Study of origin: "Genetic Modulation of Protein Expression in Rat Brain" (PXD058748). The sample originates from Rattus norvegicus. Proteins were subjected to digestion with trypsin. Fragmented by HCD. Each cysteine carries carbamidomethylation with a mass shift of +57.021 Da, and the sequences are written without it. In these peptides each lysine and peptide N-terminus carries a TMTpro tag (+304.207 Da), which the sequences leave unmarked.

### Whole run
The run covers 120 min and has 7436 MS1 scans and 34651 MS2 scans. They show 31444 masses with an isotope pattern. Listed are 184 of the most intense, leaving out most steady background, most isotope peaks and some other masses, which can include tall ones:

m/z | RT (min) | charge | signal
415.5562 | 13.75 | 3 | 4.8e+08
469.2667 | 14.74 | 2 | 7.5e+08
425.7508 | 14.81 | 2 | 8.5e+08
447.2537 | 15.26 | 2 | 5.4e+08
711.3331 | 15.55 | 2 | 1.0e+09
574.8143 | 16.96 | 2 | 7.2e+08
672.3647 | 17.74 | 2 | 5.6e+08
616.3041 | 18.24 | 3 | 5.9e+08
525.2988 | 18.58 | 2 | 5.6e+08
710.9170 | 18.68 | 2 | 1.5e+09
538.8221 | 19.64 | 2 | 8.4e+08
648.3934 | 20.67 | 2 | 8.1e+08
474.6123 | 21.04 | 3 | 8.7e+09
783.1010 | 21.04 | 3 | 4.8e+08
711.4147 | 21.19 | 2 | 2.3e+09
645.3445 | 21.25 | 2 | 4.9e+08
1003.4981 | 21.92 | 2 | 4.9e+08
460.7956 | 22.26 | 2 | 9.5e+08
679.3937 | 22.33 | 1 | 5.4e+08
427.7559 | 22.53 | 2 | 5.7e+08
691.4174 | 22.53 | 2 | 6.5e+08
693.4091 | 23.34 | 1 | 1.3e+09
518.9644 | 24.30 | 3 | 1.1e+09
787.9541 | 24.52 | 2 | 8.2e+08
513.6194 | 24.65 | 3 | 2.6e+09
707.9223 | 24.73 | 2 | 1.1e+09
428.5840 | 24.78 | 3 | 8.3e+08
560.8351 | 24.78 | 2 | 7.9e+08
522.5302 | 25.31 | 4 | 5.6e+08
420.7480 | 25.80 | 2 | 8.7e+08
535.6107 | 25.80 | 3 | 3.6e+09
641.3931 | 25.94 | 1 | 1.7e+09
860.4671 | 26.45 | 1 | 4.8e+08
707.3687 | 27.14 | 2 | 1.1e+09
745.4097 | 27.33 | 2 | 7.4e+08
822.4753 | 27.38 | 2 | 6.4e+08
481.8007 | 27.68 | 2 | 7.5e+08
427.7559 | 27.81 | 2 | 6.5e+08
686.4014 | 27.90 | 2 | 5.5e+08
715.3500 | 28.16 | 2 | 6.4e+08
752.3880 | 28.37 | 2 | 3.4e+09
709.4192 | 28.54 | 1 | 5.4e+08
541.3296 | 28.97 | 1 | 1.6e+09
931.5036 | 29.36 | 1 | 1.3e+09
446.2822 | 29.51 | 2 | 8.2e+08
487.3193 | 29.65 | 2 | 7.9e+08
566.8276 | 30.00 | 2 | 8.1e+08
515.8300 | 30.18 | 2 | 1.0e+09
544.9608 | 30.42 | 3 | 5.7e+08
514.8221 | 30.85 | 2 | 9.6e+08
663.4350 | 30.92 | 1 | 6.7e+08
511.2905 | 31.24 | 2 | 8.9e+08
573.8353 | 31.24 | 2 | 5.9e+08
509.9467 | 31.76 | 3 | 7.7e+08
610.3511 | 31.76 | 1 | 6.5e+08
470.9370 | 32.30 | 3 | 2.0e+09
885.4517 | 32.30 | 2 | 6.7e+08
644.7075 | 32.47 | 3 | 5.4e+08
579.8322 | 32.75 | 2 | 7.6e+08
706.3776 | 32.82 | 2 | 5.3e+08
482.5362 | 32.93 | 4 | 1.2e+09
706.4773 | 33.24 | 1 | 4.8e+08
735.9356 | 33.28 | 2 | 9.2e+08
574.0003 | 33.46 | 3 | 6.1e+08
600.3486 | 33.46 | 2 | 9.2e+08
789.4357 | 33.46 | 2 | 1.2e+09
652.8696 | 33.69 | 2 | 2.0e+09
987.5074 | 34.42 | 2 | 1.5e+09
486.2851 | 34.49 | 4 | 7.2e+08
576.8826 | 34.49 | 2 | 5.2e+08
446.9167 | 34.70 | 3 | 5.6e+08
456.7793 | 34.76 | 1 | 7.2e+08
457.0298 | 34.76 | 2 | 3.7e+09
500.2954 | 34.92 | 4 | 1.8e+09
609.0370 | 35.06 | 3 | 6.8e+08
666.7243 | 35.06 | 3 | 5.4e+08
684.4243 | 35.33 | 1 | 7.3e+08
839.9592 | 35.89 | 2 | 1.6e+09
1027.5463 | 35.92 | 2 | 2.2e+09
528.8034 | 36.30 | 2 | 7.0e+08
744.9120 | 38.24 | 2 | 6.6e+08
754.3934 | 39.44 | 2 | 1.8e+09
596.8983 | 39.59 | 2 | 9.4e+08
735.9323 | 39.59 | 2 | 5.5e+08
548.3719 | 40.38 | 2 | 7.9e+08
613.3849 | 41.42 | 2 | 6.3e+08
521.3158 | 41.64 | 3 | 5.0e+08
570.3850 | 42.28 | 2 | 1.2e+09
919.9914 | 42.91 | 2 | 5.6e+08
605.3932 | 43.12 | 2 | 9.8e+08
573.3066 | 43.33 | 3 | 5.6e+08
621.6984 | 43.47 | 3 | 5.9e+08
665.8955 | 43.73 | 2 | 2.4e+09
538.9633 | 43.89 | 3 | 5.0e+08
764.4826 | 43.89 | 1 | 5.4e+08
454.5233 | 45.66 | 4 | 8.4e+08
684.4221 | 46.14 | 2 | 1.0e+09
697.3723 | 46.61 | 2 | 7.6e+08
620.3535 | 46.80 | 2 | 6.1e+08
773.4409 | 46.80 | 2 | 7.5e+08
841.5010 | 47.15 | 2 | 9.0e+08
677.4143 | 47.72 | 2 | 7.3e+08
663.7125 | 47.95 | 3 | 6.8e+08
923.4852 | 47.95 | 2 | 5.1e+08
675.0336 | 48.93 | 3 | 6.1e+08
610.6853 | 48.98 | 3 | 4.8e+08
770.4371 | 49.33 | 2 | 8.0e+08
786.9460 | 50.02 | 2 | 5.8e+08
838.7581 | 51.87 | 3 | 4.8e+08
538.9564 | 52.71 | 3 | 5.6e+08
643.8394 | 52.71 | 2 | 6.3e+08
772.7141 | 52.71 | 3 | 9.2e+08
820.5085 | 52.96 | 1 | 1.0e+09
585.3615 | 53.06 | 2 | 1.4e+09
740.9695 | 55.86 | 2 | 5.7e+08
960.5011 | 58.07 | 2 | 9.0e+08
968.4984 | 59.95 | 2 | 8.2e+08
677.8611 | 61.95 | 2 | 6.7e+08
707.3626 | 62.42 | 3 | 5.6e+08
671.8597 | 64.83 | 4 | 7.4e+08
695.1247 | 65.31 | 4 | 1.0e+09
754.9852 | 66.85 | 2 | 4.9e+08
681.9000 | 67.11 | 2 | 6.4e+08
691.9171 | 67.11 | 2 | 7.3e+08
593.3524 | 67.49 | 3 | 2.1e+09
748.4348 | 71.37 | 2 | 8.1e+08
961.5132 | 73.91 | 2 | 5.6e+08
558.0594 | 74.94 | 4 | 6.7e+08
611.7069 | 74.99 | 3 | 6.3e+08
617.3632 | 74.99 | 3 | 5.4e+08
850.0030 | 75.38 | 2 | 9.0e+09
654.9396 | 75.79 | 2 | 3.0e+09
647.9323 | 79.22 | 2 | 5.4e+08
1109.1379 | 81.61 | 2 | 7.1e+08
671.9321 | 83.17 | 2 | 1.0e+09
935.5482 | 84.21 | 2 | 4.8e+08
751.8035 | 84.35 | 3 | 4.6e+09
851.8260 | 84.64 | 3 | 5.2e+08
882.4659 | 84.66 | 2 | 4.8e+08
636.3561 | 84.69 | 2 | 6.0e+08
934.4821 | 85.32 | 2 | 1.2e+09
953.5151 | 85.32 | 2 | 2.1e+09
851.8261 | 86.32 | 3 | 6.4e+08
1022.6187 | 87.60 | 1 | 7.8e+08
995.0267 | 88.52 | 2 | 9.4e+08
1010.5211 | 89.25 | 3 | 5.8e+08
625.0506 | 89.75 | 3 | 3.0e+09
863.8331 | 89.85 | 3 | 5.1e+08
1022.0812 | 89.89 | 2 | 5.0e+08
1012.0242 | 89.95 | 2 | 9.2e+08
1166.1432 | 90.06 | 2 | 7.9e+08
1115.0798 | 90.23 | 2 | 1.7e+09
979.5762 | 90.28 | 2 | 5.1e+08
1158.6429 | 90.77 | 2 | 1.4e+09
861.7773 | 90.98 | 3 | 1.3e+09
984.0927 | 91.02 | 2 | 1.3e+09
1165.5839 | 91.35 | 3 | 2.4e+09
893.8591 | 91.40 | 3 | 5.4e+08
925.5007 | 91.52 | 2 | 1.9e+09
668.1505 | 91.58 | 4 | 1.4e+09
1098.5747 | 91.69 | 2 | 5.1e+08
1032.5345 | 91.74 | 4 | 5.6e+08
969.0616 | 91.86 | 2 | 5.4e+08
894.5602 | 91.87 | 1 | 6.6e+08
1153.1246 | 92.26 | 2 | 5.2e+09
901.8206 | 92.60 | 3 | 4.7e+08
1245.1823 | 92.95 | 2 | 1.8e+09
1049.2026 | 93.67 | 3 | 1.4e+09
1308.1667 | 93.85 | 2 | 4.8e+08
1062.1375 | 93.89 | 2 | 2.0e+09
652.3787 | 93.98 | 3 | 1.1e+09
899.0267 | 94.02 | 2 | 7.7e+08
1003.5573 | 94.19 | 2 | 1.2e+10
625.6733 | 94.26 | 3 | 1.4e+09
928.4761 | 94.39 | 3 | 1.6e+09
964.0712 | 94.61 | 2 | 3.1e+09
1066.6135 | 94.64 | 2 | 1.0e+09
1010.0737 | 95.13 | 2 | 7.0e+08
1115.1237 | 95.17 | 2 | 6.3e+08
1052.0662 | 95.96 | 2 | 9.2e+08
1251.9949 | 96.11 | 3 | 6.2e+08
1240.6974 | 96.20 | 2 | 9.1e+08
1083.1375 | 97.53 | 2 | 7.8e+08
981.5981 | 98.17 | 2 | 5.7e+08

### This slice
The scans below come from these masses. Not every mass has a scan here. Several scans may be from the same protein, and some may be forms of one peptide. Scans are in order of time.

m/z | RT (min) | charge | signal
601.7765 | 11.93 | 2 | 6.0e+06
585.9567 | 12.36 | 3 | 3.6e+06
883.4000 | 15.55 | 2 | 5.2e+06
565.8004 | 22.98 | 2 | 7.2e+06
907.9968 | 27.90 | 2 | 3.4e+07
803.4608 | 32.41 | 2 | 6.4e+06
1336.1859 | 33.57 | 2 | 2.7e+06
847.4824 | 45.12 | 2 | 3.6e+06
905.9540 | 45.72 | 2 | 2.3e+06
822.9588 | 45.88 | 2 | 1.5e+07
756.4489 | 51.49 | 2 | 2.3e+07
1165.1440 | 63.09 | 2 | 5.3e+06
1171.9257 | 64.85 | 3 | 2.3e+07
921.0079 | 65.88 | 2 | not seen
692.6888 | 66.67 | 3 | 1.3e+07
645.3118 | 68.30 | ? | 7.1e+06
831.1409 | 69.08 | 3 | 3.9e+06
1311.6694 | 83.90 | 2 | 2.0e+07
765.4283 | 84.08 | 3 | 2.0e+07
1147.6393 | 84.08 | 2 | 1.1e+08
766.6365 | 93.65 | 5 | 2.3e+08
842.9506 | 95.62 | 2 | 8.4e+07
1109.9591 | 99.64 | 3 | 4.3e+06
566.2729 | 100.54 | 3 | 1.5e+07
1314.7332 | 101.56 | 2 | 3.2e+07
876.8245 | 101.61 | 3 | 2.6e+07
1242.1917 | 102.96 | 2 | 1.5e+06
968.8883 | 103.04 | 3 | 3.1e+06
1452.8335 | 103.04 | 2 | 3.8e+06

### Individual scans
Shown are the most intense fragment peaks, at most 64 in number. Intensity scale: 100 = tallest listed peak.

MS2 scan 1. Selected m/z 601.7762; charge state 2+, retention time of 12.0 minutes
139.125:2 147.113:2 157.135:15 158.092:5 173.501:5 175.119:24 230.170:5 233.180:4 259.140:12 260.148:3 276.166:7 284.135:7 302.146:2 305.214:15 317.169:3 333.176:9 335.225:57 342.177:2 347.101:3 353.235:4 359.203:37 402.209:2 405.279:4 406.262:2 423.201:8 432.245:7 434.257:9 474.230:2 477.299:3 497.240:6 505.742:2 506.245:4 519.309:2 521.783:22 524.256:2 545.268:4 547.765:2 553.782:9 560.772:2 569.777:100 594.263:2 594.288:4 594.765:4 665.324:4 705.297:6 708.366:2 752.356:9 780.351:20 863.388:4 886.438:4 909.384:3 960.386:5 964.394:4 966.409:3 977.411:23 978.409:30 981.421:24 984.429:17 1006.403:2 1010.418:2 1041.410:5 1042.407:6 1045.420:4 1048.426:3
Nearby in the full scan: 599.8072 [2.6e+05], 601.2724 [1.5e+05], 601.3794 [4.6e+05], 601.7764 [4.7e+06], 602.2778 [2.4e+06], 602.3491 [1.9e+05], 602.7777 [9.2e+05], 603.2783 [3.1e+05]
Interpretation: ECADM(+15.99)TR
Match confidence: 99%
Source protein: Transcription elongation factor A like 3 (Tceal6, M0RBL8)
What each peak is: prec-64^2 = 569.777 | y3-64 = 359.203 | y1 = 175.119 | b4 = 780.351 | cleaved tag = 305.214 | y2-17 = 259.140 | b1 = 434.257 | a4 = 752.356 | y3 = 423.201 | y2 = 276.166 | y6-64 = 705.297 | y1-17 = 158.092 | b3 = 665.324 | b2 = 594.288 | b5-64 = 863.388 | y5-64 = 545.268 | b5-18 = 909.384 | b6-18 = 1010.418 | y4-64 = 474.230 | a1 = 406.262

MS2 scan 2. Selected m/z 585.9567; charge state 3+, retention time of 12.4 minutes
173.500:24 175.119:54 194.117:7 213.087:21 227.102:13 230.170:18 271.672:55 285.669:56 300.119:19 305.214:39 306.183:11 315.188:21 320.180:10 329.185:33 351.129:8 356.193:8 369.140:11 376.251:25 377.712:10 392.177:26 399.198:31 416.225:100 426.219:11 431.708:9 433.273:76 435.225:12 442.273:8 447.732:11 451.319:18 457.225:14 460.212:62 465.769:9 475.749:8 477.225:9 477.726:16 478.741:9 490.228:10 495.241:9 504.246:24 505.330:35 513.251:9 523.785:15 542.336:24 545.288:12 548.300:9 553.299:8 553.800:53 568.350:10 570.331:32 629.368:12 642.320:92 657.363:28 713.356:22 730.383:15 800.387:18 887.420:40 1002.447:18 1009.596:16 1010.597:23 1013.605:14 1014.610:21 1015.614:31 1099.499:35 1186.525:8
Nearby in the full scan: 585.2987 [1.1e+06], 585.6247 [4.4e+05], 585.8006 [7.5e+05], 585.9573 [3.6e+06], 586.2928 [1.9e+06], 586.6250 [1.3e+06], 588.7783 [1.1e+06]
Interpretation: AGHSPDSSAPEPGSR
Match confidence: 99%
Source protein: Apoptosis-associated tyrosine kinase (Aatk, A0ABK0M0C0)
What each peak is: y4 = 416.225 | y6 = 642.320 | b2 = 433.273 | b3^2 = 285.669 | y1 = 175.119 | y9 = 887.420 | cleaved tag = 305.214 | y11 = 1099.499 | b4^2 = 329.185 | b3 = 570.331 | y4-17 = 399.198 | b4 = 657.363 | b1 = 376.251 | a3 = 542.336 | y7 = 713.356 | PD internal = 213.087 | SPD internal = 300.119 | y10 = 1002.447 | y8 = 800.387 | PE internal = 227.102 | b6^2 = 435.225 | a4 = 629.368 | b6-18^2 = 426.219 | b5^2 = 377.712 | b4-18^2 = 320.180 | b7^2 = 478.741 | b8-18^2 = 513.251 | y12 = 1186.525

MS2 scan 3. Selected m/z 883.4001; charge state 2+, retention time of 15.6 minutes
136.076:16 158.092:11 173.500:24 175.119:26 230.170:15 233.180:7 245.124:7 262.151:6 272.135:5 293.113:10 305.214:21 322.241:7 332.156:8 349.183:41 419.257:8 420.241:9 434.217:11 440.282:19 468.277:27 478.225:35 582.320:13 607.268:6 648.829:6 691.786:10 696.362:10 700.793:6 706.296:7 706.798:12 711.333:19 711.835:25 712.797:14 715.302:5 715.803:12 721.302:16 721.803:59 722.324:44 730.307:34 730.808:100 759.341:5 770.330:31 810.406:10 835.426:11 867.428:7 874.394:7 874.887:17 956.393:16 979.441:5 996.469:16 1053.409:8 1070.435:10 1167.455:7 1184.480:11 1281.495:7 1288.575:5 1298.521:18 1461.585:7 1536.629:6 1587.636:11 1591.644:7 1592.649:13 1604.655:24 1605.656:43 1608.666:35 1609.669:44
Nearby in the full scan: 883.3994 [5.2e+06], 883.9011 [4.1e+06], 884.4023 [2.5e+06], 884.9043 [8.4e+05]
Interpretation: YNNNGEYEESSR
Match confidence: 99%
Source protein: Phosphatidylinositol 3,4,5-trisphosphate-dependent Rac exchanger 1 protein (Prex1, A0A8I6GLR6)
What each peak is: y3 = 349.183 | y4 = 478.225 | y6 = 770.330 | b1 = 468.277 | y1 = 175.119 | cleaved tag = 305.214 | a1 = 440.282 | y11 = 1298.521 | prec-17^2 = 874.887 | y8 = 956.393 | b6 = 996.469 | imm Y = 136.076 | b2 = 582.320 | y1-17 = 158.092 | y10 = 1184.480 | b4 = 810.406 | b3 = 696.362 | y9 = 1070.435 | y9-17 = 1053.409 | y3-17 = 332.156 | prec-18^2 = 874.394 | y2-17 = 245.124 | b5 = 867.428 | y10-17 = 1167.455 | y11-17 = 1281.495 | y2 = 262.151 | y5 = 607.268 | b8 = 1288.575 | b6-17 = 979.441

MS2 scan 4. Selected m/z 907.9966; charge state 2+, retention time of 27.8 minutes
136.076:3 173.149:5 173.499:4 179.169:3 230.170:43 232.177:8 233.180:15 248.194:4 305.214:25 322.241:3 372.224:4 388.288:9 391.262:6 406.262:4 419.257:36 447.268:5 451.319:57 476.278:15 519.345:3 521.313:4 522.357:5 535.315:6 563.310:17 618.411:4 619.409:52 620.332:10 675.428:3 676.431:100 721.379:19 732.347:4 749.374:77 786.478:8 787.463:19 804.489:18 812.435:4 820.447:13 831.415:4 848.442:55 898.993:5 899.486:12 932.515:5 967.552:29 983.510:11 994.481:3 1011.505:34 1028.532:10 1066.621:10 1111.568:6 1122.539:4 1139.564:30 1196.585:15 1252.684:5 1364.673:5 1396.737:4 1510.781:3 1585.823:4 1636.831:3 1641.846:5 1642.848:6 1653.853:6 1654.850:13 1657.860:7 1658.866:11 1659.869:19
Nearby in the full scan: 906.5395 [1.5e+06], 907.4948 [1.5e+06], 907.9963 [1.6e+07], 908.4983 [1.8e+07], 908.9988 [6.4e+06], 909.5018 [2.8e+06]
Interpretation: NGSGEVYQGPAK
Match confidence: 99%
Source protein: Peroxisomal multifunctional enzyme type 2 (Hsd17b4, P97852)
What each peak is: y4 = 676.431 | b5 = 749.374 | y1 = 451.319 | b6 = 848.442 | y3 = 619.409 | b1 = 419.257 | b7 = 1011.505 | b8 = 1139.564 | y6 = 967.552 | cleaved tag = 305.214 | a5 = 721.379 | y5-17 = 787.463 | y5 = 804.489 | b3 = 563.310 | b9 = 1196.585 | b2 = 476.278 | a6 = 820.447 | prec-17^2 = 899.486 | a7 = 983.510 | y7 = 1066.621 | b4 = 620.332 | a8 = 1111.568 | a3 = 535.315 | a1 = 391.262 | y9 = 1252.684 | y2 = 522.357 | b11 = 1364.673 | prec-18^2 = 898.993 | y11 = 1396.737 | b5-17 = 732.347 | b6-17 = 831.415 | b8-17 = 1122.539 | imm Y = 136.076 | b7-17 = 994.481

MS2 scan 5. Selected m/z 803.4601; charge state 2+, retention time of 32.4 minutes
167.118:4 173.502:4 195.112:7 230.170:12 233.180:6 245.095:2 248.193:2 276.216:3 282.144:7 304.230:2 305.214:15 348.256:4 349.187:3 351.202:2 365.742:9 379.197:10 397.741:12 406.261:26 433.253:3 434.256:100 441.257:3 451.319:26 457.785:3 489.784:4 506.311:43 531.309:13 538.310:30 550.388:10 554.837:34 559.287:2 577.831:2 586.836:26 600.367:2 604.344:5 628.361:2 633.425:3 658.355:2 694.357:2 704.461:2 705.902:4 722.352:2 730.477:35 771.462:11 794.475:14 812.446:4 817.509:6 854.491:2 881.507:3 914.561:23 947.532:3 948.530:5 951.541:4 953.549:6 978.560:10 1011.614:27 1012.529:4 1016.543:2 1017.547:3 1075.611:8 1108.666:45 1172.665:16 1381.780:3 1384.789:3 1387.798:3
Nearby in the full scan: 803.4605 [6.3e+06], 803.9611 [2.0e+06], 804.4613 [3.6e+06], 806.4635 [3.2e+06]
Interpretation: EPPPSPM(+15.99)VK
Match confidence: 99%
Source protein: Arf-GAP with GTPase, ANK repeat and PH domain-containing protein 2 (Agap2, Q8CGU4)
What each peak is: b1 = 434.256 | y8-64 = 1108.666 | y7-64^2 = 506.311 | y4-64 = 730.477 | y8-64^2 = 554.837 | y7^2 = 538.310 | y7-64 = 1011.614 | y8^2 = 586.836 | y1 = 451.319 | a1 = 406.261 | y6-64 = 914.561 | y8 = 1172.665 | cleaved tag = 305.214 | y4 = 794.475 | b2 = 531.309 | y4^2 = 397.741 | prec-64^2 = 771.462 | PPPS internal = 379.197 | y6 = 978.560 | y2 = 550.388 | y4-64^2 = 365.742 | y7 = 1075.611 | PP internal = 195.112 | PPS internal = 282.144 | y5-64 = 817.509 | b5 = 812.446 | PP-28 internal = 167.118 | y6^2 = 489.784 | y6-64^2 = 457.785 | y3-64 = 633.425 | y5 = 881.507 | y5^2 = 441.257 | y8-18^2 = 577.831 | PM(+15.99) internal = 245.095 | a3 = 600.367 | b3 = 628.361

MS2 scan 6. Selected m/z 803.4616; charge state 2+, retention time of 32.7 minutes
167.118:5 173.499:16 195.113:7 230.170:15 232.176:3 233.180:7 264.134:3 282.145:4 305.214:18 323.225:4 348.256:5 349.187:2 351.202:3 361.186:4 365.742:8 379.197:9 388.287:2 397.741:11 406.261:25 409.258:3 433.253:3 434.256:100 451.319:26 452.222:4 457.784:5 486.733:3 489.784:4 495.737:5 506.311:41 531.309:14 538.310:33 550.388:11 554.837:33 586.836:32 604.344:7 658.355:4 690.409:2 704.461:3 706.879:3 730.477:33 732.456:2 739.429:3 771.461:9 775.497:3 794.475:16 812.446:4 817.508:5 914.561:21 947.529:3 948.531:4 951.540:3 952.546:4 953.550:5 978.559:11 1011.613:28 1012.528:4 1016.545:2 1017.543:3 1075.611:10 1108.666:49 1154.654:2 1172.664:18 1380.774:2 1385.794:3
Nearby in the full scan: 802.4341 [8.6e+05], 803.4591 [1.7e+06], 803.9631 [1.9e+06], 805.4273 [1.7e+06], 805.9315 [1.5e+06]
The same precursor as scan 5 and at about the same time. The peaks in common include that scan's y4, y4^2, y6, y6^2, y7, y7^2, y8 and y8^2.
Interpretation: EPPPSPM(+15.99)VK
Match confidence: 99%
Source protein: Arf-GAP with GTPase, ANK repeat and PH domain-containing protein 2 (Agap2, Q8CGU4)
What each peak is: b1 = 434.256 | y8-64 = 1108.666 | y7-64^2 = 506.311 | y7^2 = 538.310 | y4-64 = 730.477 | y8-64^2 = 554.837 | y8^2 = 586.836 | y7-64 = 1011.613 | y1 = 451.319 | a1 = 406.261 | y6-64 = 914.561 | y8 = 1172.664 | cleaved tag = 305.214 | y4 = 794.475 | b2 = 531.309 | y6 = 978.559 | y4^2 = 397.741 | y2 = 550.388 | y7 = 1075.611 | PPPS internal = 379.197 | prec-64^2 = 771.461 | y4-64^2 = 365.742 | PP internal = 195.113 | y5-64 = 817.508 | y6-64^2 = 457.784 | PP-28 internal = 167.118 | PPS internal = 282.145 | b5 = 812.446 | y6^2 = 489.784 | PPS-18 internal = 264.134 | y8-18 = 1154.654

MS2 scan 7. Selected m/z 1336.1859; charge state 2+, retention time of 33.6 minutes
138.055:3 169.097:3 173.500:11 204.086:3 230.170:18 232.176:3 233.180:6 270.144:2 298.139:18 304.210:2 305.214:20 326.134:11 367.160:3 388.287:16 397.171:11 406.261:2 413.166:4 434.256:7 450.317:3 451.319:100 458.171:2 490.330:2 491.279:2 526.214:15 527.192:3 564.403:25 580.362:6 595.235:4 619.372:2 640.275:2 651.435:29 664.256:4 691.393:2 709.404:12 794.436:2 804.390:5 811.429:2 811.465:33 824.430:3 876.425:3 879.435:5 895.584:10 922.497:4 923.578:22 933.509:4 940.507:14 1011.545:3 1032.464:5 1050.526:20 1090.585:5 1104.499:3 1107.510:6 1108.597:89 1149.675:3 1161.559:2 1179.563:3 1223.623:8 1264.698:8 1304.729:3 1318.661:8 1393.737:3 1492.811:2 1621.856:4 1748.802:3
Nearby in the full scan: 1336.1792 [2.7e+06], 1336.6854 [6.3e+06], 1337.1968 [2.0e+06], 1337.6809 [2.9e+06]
Interpretation: EGKPEDEVEPEDEEK
Match confidence: 99%
Source protein: Transcription elongation factor A like 3 (Tceal6, M0RBL8)
What each peak is: y1 = 451.319 | b3 = 923.578 | cleaved tag = 305.214 | y6 = 1050.526 | y3 = 709.404 | a3 = 895.584 | b6 = 1264.698 | b1 = 434.256 | y2 = 580.362 | b9 = 1621.856 | y7 = 1179.563 | y12 = 1748.802 | b7 = 1393.737 | y4 = 824.430 | b5 = 1149.675 | b8 = 1492.811 | y7-18 = 1161.559 | y3-18 = 691.393 | b9^2 = 811.429 | b2 = 491.279 | a1 = 406.261

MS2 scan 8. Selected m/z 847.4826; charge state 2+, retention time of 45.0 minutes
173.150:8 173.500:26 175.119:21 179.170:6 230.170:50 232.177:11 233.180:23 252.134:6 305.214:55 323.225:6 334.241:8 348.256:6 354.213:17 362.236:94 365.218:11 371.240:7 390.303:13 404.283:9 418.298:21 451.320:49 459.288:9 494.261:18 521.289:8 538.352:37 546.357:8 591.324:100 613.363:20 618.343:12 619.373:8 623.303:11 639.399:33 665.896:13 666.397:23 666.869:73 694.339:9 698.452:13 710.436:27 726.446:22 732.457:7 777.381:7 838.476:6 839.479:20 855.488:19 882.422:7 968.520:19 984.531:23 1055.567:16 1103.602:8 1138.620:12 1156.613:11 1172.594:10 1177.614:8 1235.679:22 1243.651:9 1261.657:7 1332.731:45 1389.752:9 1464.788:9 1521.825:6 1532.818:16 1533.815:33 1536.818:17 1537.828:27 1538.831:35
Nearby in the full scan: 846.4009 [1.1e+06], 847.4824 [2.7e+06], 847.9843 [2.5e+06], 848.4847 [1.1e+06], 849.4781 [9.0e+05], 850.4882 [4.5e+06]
Interpretation: GPPGLEEATSK
Match confidence: 99%
Source protein: Ubiquitin carboxyl-terminal hydrolase 19 (Usp19, Q6J1Y9)
What each peak is: b1 = 362.236 | y10^2 = 666.869 | cleaved tag = 305.214 | y1 = 451.320 | y10 = 1332.731 | y2 = 538.352 | y3 = 639.399 | y4 = 710.436 | b7 = 984.531 | b5 = 726.446 | y9 = 1235.679 | y5 = 839.479 | b4 = 613.363 | b6 = 855.488 | y6 = 968.520 | PPGLE internal = 494.261 | b8 = 1055.567 | a5 = 698.452 | y8 = 1138.620 | y9^2 = 618.343 | b9 = 1156.613 | PPGL internal = 365.218 | PPGLEE internal = 623.303 | b2 = 459.288 | b10 = 1243.651 | a1 = 334.241 | prec-18^2 = 838.476 | PPG internal = 252.134

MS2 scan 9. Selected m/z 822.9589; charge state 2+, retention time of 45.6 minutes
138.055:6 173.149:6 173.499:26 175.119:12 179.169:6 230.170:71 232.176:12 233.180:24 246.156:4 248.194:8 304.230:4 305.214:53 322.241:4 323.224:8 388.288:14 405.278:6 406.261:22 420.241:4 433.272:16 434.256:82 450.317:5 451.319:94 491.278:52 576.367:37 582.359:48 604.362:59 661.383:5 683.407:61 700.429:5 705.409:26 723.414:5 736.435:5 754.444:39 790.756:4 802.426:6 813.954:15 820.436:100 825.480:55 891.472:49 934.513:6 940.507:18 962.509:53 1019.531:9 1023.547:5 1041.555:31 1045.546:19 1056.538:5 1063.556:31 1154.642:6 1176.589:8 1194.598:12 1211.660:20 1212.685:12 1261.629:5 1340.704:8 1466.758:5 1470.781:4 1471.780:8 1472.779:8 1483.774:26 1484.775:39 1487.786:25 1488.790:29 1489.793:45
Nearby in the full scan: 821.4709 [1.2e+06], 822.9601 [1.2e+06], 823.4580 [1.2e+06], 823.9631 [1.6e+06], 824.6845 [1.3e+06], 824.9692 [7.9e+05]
Interpretation: EGITDAATMK
Match confidence: 99%
Source protein: RAC-gamma serine/threonine-protein kinase (Akt3, Q63484)
What each peak is: b5 = 820.436 | y1 = 451.319 | b1 = 434.256 | y3 = 683.407 | b3 = 604.362 | y5 = 825.480 | cleaved tag = 305.214 | b7 = 962.509 | b2 = 491.278 | b6 = 891.472 | y2 = 582.359 | y4 = 754.444 | a3 = 576.367 | y7 = 1041.555 | b8 = 1063.556 | b4 = 705.409 | a1 = 406.261 | y9 = 1211.660 | b8-18 = 1045.546 | y6 = 940.507 | prec-18^2 = 813.954 | b9 = 1194.598 | b9-18 = 1176.589 | a7 = 934.513 | b5-18 = 802.426 | y8 = 1154.642 | y4-18 = 736.435 | y7-18 = 1023.547

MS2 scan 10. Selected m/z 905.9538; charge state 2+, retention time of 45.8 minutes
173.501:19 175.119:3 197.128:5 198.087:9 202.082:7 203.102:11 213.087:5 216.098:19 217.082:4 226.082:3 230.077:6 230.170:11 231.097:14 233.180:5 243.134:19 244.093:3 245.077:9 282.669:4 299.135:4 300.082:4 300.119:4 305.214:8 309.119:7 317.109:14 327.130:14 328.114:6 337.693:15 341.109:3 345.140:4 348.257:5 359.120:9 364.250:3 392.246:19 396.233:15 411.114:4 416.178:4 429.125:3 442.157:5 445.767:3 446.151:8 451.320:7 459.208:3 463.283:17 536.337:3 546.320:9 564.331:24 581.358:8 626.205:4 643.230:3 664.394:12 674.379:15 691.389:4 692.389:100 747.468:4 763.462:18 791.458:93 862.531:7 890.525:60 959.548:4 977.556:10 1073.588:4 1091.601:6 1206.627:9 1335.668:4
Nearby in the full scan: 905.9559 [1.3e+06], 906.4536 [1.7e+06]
Interpretation: SATQVVSNDENTEL
Match confidence: 99%
Source protein: Bridging integrator 2 (Bin2, Q68FR2)
What each peak is: b4 = 692.389 | b5 = 791.458 | b6 = 890.525 | b3 = 564.331 | NT internal = 216.098 | y2-18 = 243.134 | b1 = 392.246 | a5 = 763.462 | b2 = 463.283 | b4-18 = 674.379 | TE internal = 231.097 | SND internal = 317.109 | ENT-18 internal = 327.130 | a4 = 664.394 | TE-28 internal = 203.102 | b7 = 977.556 | DE internal = 245.077 | b9 = 1206.627 | b3-18 = 546.320 | NT-18 internal = 198.087 | NDE internal = 359.120 | cleaved tag = 305.214 | SNDE internal = 446.151 | SN internal = 202.082 | a6 = 862.531 | b8 = 1091.601 | ND internal = 230.077 | TE-18 internal = 213.087 | b7-18 = 959.548 | b10 = 1335.668 | DE-28 internal = 217.082 | VSND internal = 416.178 | ENT internal = 345.140 | b8-18 = 1073.588 | NDE-18 internal = 341.109 | a1 = 364.250 | y4-17 = 459.208 | a3 = 536.337 | EN internal = 244.093 | EN-18 internal = 226.082

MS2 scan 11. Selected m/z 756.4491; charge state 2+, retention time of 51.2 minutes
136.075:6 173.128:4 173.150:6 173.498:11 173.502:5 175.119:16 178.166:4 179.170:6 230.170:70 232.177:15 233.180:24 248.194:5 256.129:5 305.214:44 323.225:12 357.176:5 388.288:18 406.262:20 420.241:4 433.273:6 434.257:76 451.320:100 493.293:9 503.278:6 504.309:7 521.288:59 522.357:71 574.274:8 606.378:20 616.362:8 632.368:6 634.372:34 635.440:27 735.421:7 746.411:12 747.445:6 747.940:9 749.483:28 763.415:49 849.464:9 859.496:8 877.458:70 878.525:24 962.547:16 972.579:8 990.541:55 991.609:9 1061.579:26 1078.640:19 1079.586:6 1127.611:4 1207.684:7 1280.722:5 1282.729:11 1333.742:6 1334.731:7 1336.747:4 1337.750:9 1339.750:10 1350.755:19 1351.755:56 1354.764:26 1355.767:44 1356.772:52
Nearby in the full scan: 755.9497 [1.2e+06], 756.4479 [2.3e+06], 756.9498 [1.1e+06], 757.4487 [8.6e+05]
Interpretation: ESIENLAK
Match confidence: 99%
Source protein: Nidogen-1 (Nid1, P08460)
What each peak is: y1 = 451.320 | b1 = 434.257 | y2 = 522.357 | b5 = 877.458 | b2 = 521.288 | b6 = 990.541 | b4 = 763.415 | cleaved tag = 305.214 | b3 = 634.372 | y4 = 749.483 | y3 = 635.440 | b7 = 1061.579 | y5 = 878.525 | a1 = 406.262 | a3 = 606.378 | y7 = 1078.640 | a6 = 962.547 | prec-17^2 = 747.940 | a2 = 493.293 | a5 = 849.464 | y6 = 991.609 | b3-18 = 616.362 | a4 = 735.421 | prec-18^2 = 747.445 | b2-18 = 503.278 | IEN internal = 357.176

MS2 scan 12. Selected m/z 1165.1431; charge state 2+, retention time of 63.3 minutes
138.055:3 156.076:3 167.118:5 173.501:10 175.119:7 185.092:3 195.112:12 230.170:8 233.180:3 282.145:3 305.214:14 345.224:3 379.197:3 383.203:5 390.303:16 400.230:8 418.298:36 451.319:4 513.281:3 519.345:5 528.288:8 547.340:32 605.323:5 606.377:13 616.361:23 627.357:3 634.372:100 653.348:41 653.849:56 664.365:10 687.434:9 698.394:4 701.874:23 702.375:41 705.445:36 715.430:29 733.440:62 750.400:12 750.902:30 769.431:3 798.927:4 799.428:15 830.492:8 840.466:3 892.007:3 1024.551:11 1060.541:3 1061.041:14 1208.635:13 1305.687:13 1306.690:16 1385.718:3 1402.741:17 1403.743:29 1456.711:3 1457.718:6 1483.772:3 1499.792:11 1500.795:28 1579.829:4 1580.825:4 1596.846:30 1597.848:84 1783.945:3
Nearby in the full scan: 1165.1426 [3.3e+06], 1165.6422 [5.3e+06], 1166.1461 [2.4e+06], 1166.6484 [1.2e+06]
Interpretation: LESVPPPPPSPSAAAVGAPGAR
Match confidence: 99%
Source protein: Arf-GAP with GTPase, ANK repeat and PH domain-containing protein 2 (Agap2, Q8CGU4)
What each peak is: b3 = 634.372 | b4 = 733.440 | y15^2 M+1 = 653.849 | y15^2 = 653.348 | b1 = 418.298 | a4 = 705.445 | b2 = 547.340 | y18 = 1596.846 | b4-18 = 715.430 | y16 M+1 = 1403.743 | y16^2 = 701.874 | b3-18 = 616.361 | y16 = 1402.741 | y15 M+1 = 1306.690 | a1 = 390.303 | cleaved tag = 305.214 | y15 = 1305.687 | y14 = 1208.635 | a3 = 606.377 | PP internal = 195.112 | y17^2 = 750.400 | y12 = 1024.551 | y17 = 1499.792 | b5 = 830.492 | y4 = 400.230 | y6 = 528.288 | y1 = 175.119 | y4-17 = 383.203 | PP-28 internal = 167.118 | a2 = 519.345 | y18-17 M+1 = 1580.825 | y18^2 = 798.927 | y18-17 = 1579.829 | y8 = 698.394 | y16-17 = 1385.718 | PPPS internal = 379.197 | y7 = 627.357 | y9 = 769.431 | PPS internal = 282.145 | PS internal = 185.092 | y10 = 840.466

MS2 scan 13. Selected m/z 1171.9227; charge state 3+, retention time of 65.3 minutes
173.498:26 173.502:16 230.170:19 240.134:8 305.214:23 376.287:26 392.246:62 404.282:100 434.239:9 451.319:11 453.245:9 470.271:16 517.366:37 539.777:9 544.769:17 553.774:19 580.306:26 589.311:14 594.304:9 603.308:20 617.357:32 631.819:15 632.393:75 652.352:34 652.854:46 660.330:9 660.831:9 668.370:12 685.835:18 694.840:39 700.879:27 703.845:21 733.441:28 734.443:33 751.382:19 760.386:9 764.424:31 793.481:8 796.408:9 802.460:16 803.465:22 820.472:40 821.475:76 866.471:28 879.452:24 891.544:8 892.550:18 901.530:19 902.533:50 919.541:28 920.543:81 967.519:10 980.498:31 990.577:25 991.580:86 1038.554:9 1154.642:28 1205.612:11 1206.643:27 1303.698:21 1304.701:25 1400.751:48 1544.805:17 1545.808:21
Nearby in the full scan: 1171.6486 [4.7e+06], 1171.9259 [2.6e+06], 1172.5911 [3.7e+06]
Interpretation: SPGAFDM(+15.99)SGVGGSLAESVGSPPPAATPTPTPPTR
Match confidence: 90%
Source protein: Epsin-1 (Epn1, O88339)
What each peak is: b1 = 392.246 | y14 = 1400.751 | y13^2 M+1 = 652.854 | y13^2 = 652.352 | b4 = 617.357 | b5 = 764.424 | y8 = 866.471 | y14^2 = 700.879 | y12 = 1206.643 | y13 M+1 = 1304.701 | b6 = 879.452 | cleaved tag = 305.214 | y13 = 1303.698 | y16 M+1 = 1545.808 | y16 = 1544.805 | y4 = 470.271 | y6 = 668.370 | b10-64 = 1205.612 | y9 = 967.519 | y10 = 1038.554 | PPPAA internal = 434.239 | y4-17 = 453.245 | PAA internal = 240.134

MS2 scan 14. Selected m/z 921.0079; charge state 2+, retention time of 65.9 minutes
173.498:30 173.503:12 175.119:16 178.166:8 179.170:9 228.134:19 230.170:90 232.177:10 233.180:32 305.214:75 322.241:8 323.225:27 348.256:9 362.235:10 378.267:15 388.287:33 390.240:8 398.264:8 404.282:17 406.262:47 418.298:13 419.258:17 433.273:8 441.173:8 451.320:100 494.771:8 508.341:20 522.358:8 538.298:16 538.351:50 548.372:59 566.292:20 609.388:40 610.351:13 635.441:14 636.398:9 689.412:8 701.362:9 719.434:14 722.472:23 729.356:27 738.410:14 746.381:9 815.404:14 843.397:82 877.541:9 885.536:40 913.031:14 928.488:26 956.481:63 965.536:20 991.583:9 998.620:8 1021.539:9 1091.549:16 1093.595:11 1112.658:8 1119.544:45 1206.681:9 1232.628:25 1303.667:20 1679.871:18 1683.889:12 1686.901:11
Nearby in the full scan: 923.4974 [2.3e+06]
Interpretation: TCYNIYLASK
Match confidence: 99%
Source protein: Brefeldin A-inhibited guanine nucleotide-exchange protein 2 (Arfgef2, Q7TSU1) (or a close relative)
What each peak is: y1 = 451.320 | b4 = 843.397 | cleaved tag = 305.214 | b5 = 956.481 | y2 = 538.351 | b1 = 406.262 | b6 = 1119.544 | y5 = 885.536 | y3 = 609.388 | b3 = 729.356 | a5 = 928.488 | b7 = 1232.628 | y4 = 722.472 | b2 = 566.292 | b8 = 1303.667 | NI internal = 228.134 | a2 = 538.298 | a6 = 1091.549 | a1 = 378.267 | a4 = 815.404 | a3 = 701.362 | y6 = 998.620 | y7 = 1112.658 | IYL internal = 390.240

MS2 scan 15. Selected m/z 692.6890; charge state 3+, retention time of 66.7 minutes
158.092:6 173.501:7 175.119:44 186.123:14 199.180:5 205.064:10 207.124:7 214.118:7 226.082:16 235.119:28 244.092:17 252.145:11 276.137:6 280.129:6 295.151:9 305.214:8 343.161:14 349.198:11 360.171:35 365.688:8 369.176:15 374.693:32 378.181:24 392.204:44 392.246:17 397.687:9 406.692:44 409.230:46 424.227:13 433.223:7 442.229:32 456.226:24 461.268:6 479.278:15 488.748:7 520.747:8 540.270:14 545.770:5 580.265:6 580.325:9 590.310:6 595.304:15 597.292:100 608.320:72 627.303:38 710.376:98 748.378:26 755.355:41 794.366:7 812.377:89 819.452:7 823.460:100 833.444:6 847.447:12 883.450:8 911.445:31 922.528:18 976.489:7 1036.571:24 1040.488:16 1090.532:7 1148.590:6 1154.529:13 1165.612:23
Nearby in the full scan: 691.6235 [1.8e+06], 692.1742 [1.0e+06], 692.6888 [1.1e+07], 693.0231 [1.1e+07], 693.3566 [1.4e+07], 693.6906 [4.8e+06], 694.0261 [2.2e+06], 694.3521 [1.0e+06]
Interpretation: SSEM(+15.99)GVENVILGMPHR
Match confidence: 99%
Source protein: 2-oxoglutarate dehydrogenase-like, mitochondrial (Ogdhl, D3ZQD3)
What each peak is: y5 = 597.292 | y7 = 823.460 | y6 = 710.376 | b5 = 812.377 | b3 = 608.320 | y3 = 409.230 | y3-17 = 392.204 | y1 = 175.119 | b4 = 755.355 | VENV internal = 442.229 | b6 = 911.445 | PH internal = 235.119 | b5-64 = 748.378 | y9 = 1036.571 | y10 = 1165.612 | y8 = 922.528 | EN internal = 244.092 | b1 = 392.246 | b7 = 1040.488 | EN-18 internal = 226.082 | b2 = 479.278 | VEN internal = 343.161 | NV-28 internal = 186.123 | y4 = 540.270 | b8 = 1154.529 | b6-64 = 847.447 | M(+15.99)G internal = 205.064 | y2-17 = 295.151 | a3 = 580.325 | cleaved tag = 305.214 | a6 = 883.450 | b5-18 = 794.366 | b7-64 = 976.489 | PH-28 internal = 207.124 | NV internal = 214.118 | b8-64 = 1090.532 | y10-17 = 1148.590 | y1-17 = 158.092 | y5-17 = 580.265 | b2-18 = 461.268 | b3-18 = 590.310

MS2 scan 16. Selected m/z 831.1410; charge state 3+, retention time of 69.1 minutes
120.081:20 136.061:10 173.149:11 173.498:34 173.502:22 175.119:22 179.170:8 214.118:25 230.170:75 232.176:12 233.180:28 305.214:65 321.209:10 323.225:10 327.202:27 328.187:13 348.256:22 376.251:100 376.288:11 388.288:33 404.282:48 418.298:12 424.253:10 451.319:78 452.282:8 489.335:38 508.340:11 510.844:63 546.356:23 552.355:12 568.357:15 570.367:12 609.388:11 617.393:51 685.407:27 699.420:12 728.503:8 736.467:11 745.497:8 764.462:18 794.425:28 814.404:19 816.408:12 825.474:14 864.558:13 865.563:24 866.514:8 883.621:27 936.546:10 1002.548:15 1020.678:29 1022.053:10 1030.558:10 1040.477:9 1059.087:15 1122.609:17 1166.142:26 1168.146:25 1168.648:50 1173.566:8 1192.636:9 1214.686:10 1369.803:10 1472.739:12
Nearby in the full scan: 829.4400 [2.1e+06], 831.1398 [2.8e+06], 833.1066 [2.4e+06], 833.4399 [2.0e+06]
Interpretation: AIGAFTAADSFDHKK
Match confidence: 99%
Source protein: Parvalbumin alpha (Pvalb, P02625)
What each peak is: b1 = 376.251 | y1 = 451.319 | cleaved tag = 305.214 | y3^2 = 510.844 | b4 = 617.393 | b2 = 489.335 | y3 = 1020.678 | y2 = 883.621 | y6^2 = 685.407 | b3 = 546.356 | a1 = 348.256 | imm F = 120.081 | b5 = 764.462 | b9 = 1122.609 | y4^2 = 568.357 | a5 = 736.467 | b7 = 936.546 | y6 = 1369.803

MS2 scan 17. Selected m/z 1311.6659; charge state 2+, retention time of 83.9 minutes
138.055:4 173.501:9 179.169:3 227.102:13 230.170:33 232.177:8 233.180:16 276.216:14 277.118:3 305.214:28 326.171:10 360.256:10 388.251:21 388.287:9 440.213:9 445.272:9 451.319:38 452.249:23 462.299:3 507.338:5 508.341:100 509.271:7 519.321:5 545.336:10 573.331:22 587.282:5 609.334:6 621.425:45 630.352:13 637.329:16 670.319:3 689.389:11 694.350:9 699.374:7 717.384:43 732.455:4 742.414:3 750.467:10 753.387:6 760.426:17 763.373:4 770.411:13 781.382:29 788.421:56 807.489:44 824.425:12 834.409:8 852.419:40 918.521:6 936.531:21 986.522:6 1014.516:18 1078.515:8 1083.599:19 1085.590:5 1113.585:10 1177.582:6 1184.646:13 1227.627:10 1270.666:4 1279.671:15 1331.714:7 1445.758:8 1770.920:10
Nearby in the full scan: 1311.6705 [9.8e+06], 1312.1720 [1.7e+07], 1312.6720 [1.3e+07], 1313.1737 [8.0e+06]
Interpretation: M(+15.99)GQGSAPEVNFTFEGEIGK
Match confidence: 99%
Source protein: Latexin (Lxn, Q64361)
What each peak is: y2 = 508.341 | b6-64 = 788.421 | y3 = 621.425 | y5 = 807.489 | b5-64 = 717.384 | b6 = 852.419 | y1 = 451.319 | b5 = 781.382 | cleaved tag = 305.214 | b1 = 452.249 | b3-64 = 573.331 | y6 = 936.531 | y7 = 1083.599 | b8-64 = 1014.516 | b3 = 637.329 | prec-64^2 = 1279.671 | y8 = 1184.646 | b4-64 = 630.352 | PE internal = 227.102 | a6 = 824.425 | y4 = 750.467 | b10-64 = 1227.627 | y13 = 1770.920 | PEV internal = 326.171 | b9-64 = 1113.585 | b2-64 = 445.272 | PEVN internal = 440.213 | b4 = 694.350 | y10 = 1445.758 | b8 = 1078.515 | b6-18 = 834.409 | b2 = 509.271 | y9 = 1331.714 | b9 = 1177.582 | a5 = 753.387 | a3 = 609.334 | y6-18 = 918.521 | PEVNF internal = 587.282 | b5-18 = 763.373 | y4-18 = 732.455 | FE internal = 277.118

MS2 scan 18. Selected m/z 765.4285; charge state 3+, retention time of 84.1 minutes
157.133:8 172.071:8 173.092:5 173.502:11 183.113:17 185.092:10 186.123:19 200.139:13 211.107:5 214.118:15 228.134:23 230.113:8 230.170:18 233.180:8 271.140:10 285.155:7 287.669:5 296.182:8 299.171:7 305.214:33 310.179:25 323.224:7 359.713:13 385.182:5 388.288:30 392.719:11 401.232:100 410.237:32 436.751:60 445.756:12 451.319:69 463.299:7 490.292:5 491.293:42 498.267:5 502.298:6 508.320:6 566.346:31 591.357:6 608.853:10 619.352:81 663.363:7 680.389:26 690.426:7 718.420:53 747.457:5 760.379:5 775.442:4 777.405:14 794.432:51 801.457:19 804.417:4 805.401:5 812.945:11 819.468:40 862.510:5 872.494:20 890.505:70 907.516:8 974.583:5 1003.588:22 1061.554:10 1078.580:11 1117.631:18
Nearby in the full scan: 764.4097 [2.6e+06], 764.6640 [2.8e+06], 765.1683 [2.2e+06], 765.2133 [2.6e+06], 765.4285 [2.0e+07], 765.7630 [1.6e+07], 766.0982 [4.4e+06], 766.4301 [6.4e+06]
Interpretation: WQVTAINVGNINNDK
Match confidence: 99%
Source protein: Glutamate receptor 2 (Gria2, P19491)
What each peak is: b2 = 619.352 | b5 = 890.505 | y1 = 451.319 | b3 = 718.420 | y4 = 794.432 | b1 = 491.293 | b4 = 819.468 | cleaved tag = 305.214 | y2 = 566.346 | y3 = 680.389 | QV internal = 228.134 | b6 = 1003.588 | b5-18 = 872.494 | NV-28 internal = 186.123 | b4-18 = 801.457 | b7 = 1117.631 | NV internal = 214.118 | y4-17 = 777.405 | QV-28 internal = 200.139 | y7 = 1078.580 | y7-17 = 1061.554 | NVG internal = 271.140 | GN internal = 172.071 | y5 = 907.516 | a1 = 463.299 | a3 = 690.426 | y3-17 = 663.363 | AIN internal = 299.171 | GNI internal = 285.155 | a2 = 591.357 | NVGN internal = 385.182 | TA internal = 173.092 | a5 = 862.510

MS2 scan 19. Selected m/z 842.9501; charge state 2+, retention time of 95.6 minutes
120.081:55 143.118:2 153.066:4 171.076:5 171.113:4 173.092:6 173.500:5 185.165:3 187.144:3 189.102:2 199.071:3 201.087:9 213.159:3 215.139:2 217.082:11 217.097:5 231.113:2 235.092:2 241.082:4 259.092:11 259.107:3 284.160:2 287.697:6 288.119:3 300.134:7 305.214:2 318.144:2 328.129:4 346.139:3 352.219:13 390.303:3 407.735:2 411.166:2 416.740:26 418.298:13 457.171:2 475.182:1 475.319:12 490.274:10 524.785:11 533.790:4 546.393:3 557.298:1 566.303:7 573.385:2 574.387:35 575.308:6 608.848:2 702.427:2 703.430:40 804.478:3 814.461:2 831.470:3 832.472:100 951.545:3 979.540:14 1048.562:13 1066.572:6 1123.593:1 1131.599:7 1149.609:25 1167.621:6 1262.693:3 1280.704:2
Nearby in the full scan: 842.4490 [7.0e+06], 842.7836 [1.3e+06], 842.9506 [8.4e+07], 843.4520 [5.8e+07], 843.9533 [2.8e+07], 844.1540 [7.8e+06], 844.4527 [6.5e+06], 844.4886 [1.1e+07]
Interpretation: IGVEEFSTLVAES
Match confidence: 99%
Source protein: Parvalbumin alpha (Pvalb, P02625)
What each peak is: b5 = 832.472 | imm F = 120.081 | b4 = 703.430 | b3 = 574.387 | b8-18 = 1149.609 | b6 = 979.540 | b7-18 = 1048.562 | b1 = 418.298 | b2 = 475.319 | y2-18 = 217.082 | EE internal = 259.092 | AE internal = 201.087 | b8 = 1167.621 | b7 = 1066.572 | AE-28 internal = 173.092 | VA internal = 171.113 | EE-18 internal = 241.082 | a6 = 951.545 | a1 = 390.303 | y3-18 = 288.119 | a3 = 546.393 | LV-28 internal = 185.165 | LV internal = 213.159 | a5 = 804.478 | TL-28 internal = 187.144 | b9-18 = 1262.693 | b5-18 = 814.461 | TL internal = 215.139 | y2 = 235.092 | VA-28 internal = 143.118 | b9 = 1280.704 | cleaved tag = 305.214

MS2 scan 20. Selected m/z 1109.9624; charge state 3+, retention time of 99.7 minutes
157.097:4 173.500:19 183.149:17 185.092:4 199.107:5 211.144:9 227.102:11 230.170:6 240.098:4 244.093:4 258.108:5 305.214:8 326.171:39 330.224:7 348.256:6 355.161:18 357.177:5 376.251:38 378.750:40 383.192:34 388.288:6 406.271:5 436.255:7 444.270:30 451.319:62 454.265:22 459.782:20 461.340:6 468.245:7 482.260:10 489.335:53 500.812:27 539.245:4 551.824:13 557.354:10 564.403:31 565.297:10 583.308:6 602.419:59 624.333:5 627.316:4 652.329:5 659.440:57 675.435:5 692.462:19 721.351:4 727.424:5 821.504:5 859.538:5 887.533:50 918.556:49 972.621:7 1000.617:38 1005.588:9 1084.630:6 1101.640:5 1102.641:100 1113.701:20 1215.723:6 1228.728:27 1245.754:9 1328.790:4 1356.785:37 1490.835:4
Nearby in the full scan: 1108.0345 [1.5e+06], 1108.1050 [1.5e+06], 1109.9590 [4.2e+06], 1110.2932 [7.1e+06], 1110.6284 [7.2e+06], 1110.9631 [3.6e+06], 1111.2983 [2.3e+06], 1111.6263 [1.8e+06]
Interpretation: AILGPMLLDQPLDGVTSSLPSPEQLK
Match confidence: 99%
Source protein: Phosphoinositide phospholipase C (Plcd1, A0A8I5Y0I7)
What each peak is: y7 = 1102.641 | y1 = 451.319 | b3 = 602.419 | b4 = 659.440 | b2 = 489.335 | b6 = 887.533 | y5 = 918.556 | PLD internal = 326.171 | b1 = 376.251 | b7 = 1000.617 | b10 = 1356.785 | PLDG internal = 383.192 | y2 = 564.403 | b9 = 1228.728 | b8 = 1113.701 | y5^2 = 459.782 | y3 = 692.462 | PEQ internal = 355.161 | PL-28 internal = 183.149 | y7^2 = 551.824 | PE internal = 227.102 | PLDGV internal = 482.260 | PL internal = 211.144 | y6 = 1005.588 | cleaved tag = 305.214 | a7 = 972.621 | PEQL internal = 468.245 | y7-18 = 1084.630 | a2 = 461.340 | a1 = 348.256 | PLDGVT internal = 583.308 | y8 = 1215.723 | a6 = 859.538 | y4 = 821.504 | y3-17 = 675.435 | EQ internal = 258.108 | PE-28 internal = 199.107 | PSPEQL internal = 652.329 | LDQ internal = 357.177 | DQ internal = 244.093 | GV internal = 157.097 | a10 = 1328.790 | PS internal = 185.092 | PSPEQ internal = 539.245 | EQ-18 internal = 240.098 | y11 = 1490.835

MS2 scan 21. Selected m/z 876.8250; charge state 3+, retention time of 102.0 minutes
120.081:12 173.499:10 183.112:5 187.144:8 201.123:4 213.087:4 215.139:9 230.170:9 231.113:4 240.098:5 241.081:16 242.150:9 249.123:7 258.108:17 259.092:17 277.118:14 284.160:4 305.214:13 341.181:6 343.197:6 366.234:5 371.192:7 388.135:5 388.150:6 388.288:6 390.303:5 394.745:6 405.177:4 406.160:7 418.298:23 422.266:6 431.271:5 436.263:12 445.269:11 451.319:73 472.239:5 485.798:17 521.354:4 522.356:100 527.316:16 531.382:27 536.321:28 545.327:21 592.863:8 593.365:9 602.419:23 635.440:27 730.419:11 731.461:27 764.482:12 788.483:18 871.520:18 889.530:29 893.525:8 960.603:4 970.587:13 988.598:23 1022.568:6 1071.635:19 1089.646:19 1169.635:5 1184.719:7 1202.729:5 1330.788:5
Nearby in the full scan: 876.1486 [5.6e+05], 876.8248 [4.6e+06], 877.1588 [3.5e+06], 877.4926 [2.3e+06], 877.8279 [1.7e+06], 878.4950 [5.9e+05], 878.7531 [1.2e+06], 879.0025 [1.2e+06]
Interpretation: LIAEGTVTLQEFEEEIAK
Match confidence: 99%
Source protein: 2-oxoglutarate dehydrogenase-like, mitochondrial (Ogdhl, D3ZQD3)
What each peak is: y2 = 522.356 | y1 = 451.319 | b6 = 889.530 | b4 = 731.461 | y3 = 635.440 | b2 = 531.382 | b3 = 602.419 | b1 = 418.298 | b7 = 988.598 | b8-18 = 1071.635 | b8 = 1089.646 | b6-18 = 871.520 | b5 = 788.483 | QE internal = 258.108 | EE internal = 259.092 | EE-18 internal = 241.081 | EF internal = 277.118 | b7-18 = 970.587 | cleaved tag = 305.214 | imm F = 120.081 | y4 = 764.482 | LQ internal = 242.150 | TL internal = 215.139 | y5 = 893.525 | TL-28 internal = 187.144 | b9-18 = 1184.719 | EF-28 internal = 249.123 | EFE internal = 406.160 | LQE internal = 371.192 | EFE-18 internal = 388.150 | y6 = 1022.568 | TLQ internal = 343.197 | y7 = 1169.635 | b10 = 1330.788 | EEE internal = 388.135 | a1 = 390.303 | TV-18 internal = 183.112 | QE-18 internal = 240.098 | b9 = 1202.729 | TLQE internal = 472.239 | QEF internal = 405.177 | TV internal = 201.123 | a7 = 960.603

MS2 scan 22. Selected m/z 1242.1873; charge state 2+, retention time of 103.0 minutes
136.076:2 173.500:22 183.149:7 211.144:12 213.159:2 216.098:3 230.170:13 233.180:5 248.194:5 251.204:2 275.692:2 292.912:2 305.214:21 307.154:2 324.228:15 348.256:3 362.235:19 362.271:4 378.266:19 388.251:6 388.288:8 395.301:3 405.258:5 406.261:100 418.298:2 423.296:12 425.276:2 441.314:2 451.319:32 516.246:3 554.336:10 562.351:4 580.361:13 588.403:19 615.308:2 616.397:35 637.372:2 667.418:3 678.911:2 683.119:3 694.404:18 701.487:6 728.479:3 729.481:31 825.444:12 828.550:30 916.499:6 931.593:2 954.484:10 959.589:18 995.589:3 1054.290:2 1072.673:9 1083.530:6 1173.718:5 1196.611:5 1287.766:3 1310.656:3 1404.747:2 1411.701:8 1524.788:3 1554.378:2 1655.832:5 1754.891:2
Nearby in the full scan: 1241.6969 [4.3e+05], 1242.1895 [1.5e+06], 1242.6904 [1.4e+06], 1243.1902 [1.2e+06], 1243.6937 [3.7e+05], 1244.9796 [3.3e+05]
Interpretation: TPIIVMITNIEEMNEK
Match confidence: 99%
Source protein: Tyrosine-protein phosphatase non-receptor type 5 (Ptpn5, P35234)
What each peak is: b1 = 406.261 | b3 = 616.397 | y1 = 451.319 | b4 = 729.481 | b5 = 828.550 | cleaved tag = 305.214 | a1 = 378.266 | a3 = 588.403 | y3 = 694.404 | b6 = 959.589 | PII internal = 324.228 | y2 = 580.361 | PI internal = 211.144 | PIIV internal = 423.296 | y4 = 825.444 | y5 = 954.484 | PIIVM internal = 554.336 | b7 = 1072.673 | y9 = 1411.701 | PI-28 internal = 183.149 | y6 = 1083.530 | a4 = 701.487 | b8 = 1173.718 | y7 = 1196.611 | y11 = 1655.832 | y2-18 = 562.351 | b9 = 1287.766 | PIIVMI internal = 667.418 | TN internal = 216.098 | y10 = 1524.788 | y8 = 1310.656 | a6 = 931.593 | y12 = 1754.891 | IV internal = 213.159

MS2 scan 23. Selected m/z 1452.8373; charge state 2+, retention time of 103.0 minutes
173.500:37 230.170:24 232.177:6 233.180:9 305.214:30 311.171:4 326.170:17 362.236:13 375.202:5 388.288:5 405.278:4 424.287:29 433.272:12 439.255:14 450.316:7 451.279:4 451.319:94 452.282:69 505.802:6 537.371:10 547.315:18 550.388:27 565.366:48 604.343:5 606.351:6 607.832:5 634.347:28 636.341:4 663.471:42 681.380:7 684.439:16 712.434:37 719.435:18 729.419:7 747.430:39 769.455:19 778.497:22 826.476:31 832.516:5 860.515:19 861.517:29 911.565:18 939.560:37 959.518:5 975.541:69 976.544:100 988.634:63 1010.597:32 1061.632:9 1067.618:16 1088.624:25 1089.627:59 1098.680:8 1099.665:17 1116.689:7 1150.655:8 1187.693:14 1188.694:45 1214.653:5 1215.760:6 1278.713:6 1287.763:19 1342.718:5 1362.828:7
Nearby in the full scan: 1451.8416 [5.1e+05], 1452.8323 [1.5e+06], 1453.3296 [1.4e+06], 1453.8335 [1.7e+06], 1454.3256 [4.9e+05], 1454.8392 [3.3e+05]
Interpretation: FLFGGLAGM(+15.99)GATVFVQPLDLVK
Match confidence: 90%
Source protein: Mitochondrial 2-oxoglutarate/malate carrier protein (Slc25a11, A6HG73)
What each peak is: y1 = 451.319 | b1 = 452.282 | y6 = 988.634 | b2 = 565.366 | y3 = 663.471 | b3 = 712.434 | b6 = 939.560 | b7 = 1010.597 | b5 = 826.476 | cleaved tag = 305.214 | a1 = 424.287 | y2 = 550.388 | y4 = 778.497 | b4 = 769.455 | a6 = 911.565 | PLD internal = 326.170 | y7-17 = 1099.665 | a3 = 684.439 | b8 = 1067.618 | PLDL internal = 439.255 | a2 = 537.371 | y7-18 = 1098.680 | b9-64 = 1150.655 | y7 = 1116.689 | y9 = 1362.828 | y8 = 1215.760 | b11-64 = 1278.713 | FVQ internal = 375.202 | b9 = 1214.653 | b11 = 1342.718

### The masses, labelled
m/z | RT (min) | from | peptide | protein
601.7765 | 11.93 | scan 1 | ECADM(+15.99)TR | Tceal6
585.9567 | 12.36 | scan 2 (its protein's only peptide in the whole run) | AGHSPDSSAPEPGSR | Aatk (rests on one peptide)
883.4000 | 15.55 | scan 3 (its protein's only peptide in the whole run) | YNNNGEYEESSR | Prex1 (rests on one peptide)
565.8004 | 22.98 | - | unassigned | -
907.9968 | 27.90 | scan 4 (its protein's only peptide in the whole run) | NGSGEVYQGPAK | Hsd17b4 (rests on one peptide)
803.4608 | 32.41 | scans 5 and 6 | EPPPSPM(+15.99)VK | Agap2
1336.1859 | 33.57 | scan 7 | EGKPEDEVEPEDEEK | Tceal6
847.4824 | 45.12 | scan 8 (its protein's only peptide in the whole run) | GPPGLEEATSK | Usp19 (rests on one peptide)
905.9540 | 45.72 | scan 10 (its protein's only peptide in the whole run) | SATQVVSNDENTEL | Bin2 (rests on one peptide)
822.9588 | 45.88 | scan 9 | EGITDAATMK | Akt3
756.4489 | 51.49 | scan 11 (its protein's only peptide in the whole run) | ESIENLAK | Nid1 (rests on one peptide)
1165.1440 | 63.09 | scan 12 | LESVPPPPPSPSAAAVGAPGAR | Agap2
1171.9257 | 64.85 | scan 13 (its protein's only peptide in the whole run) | SPGAFDM(+15.99)SGVGGSLAESVGSPPPAATPTPTPPTR | Epn1 (rests on one peptide)
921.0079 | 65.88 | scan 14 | TCYNIYLASK | Arfgef2 (or a close relative)
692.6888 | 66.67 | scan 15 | SSEM(+15.99)GVENVILGMPHR | Ogdhl
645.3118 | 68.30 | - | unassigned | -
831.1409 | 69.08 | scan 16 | AIGAFTAADSFDHKK | Pvalb
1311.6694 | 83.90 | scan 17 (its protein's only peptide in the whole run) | M(+15.99)GQGSAPEVNFTFEGEIGK | Lxn (rests on one peptide)
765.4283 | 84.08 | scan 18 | WQVTAINVGNINNDK | Gria2
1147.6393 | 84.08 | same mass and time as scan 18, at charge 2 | WQVTAINVGNINNDK | Gria2
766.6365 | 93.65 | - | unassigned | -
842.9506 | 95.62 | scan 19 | IGVEEFSTLVAES | Pvalb
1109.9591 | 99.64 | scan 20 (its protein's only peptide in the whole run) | AILGPMLLDQPLDGVTSSLPSPEQLK | Plcd1 (rests on one peptide)
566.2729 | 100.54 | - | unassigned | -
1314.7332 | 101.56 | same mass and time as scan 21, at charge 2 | LIAEGTVTLQEFEEEIAK | Ogdhl
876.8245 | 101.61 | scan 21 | LIAEGTVTLQEFEEEIAK | Ogdhl
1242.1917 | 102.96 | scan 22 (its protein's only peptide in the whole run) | TPIIVMITNIEEMNEK | Ptpn5 (rests on one peptide)
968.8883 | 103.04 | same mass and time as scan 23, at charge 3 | FLFGGLAGM(+15.99)GATVFVQPLDLVK | Slc25a11
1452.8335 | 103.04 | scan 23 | FLFGGLAGM(+15.99)GATVFVQPLDLVK | Slc25a11

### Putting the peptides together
- Scans 1 and 7: 2 peptides of Transcription elongation factor A like 3 (Tceal6, M0RBL8). These scans cover residues 15-29 and 140-146 of its 199 residues.
- Scans 5, 6 and 12: 2 peptides of Arf-GAP with GTPase, ANK repeat and PH domain-containing protein 2 (Agap2, Q8CGU4). These scans cover residues 24-45 and 817-825 of its 1186 residues.
- Scans 15 and 21: 2 peptides of 2-oxoglutarate dehydrogenase-like, mitochondrial (Ogdhl, D3ZQD3). These scans cover residues 284-299 and 531-548 of its 1010 residues.
- Scans 16 and 19: 2 peptides of Parvalbumin alpha (Pvalb, P02625). These scans cover residues 15-29 and 98-110 of its 110 residues.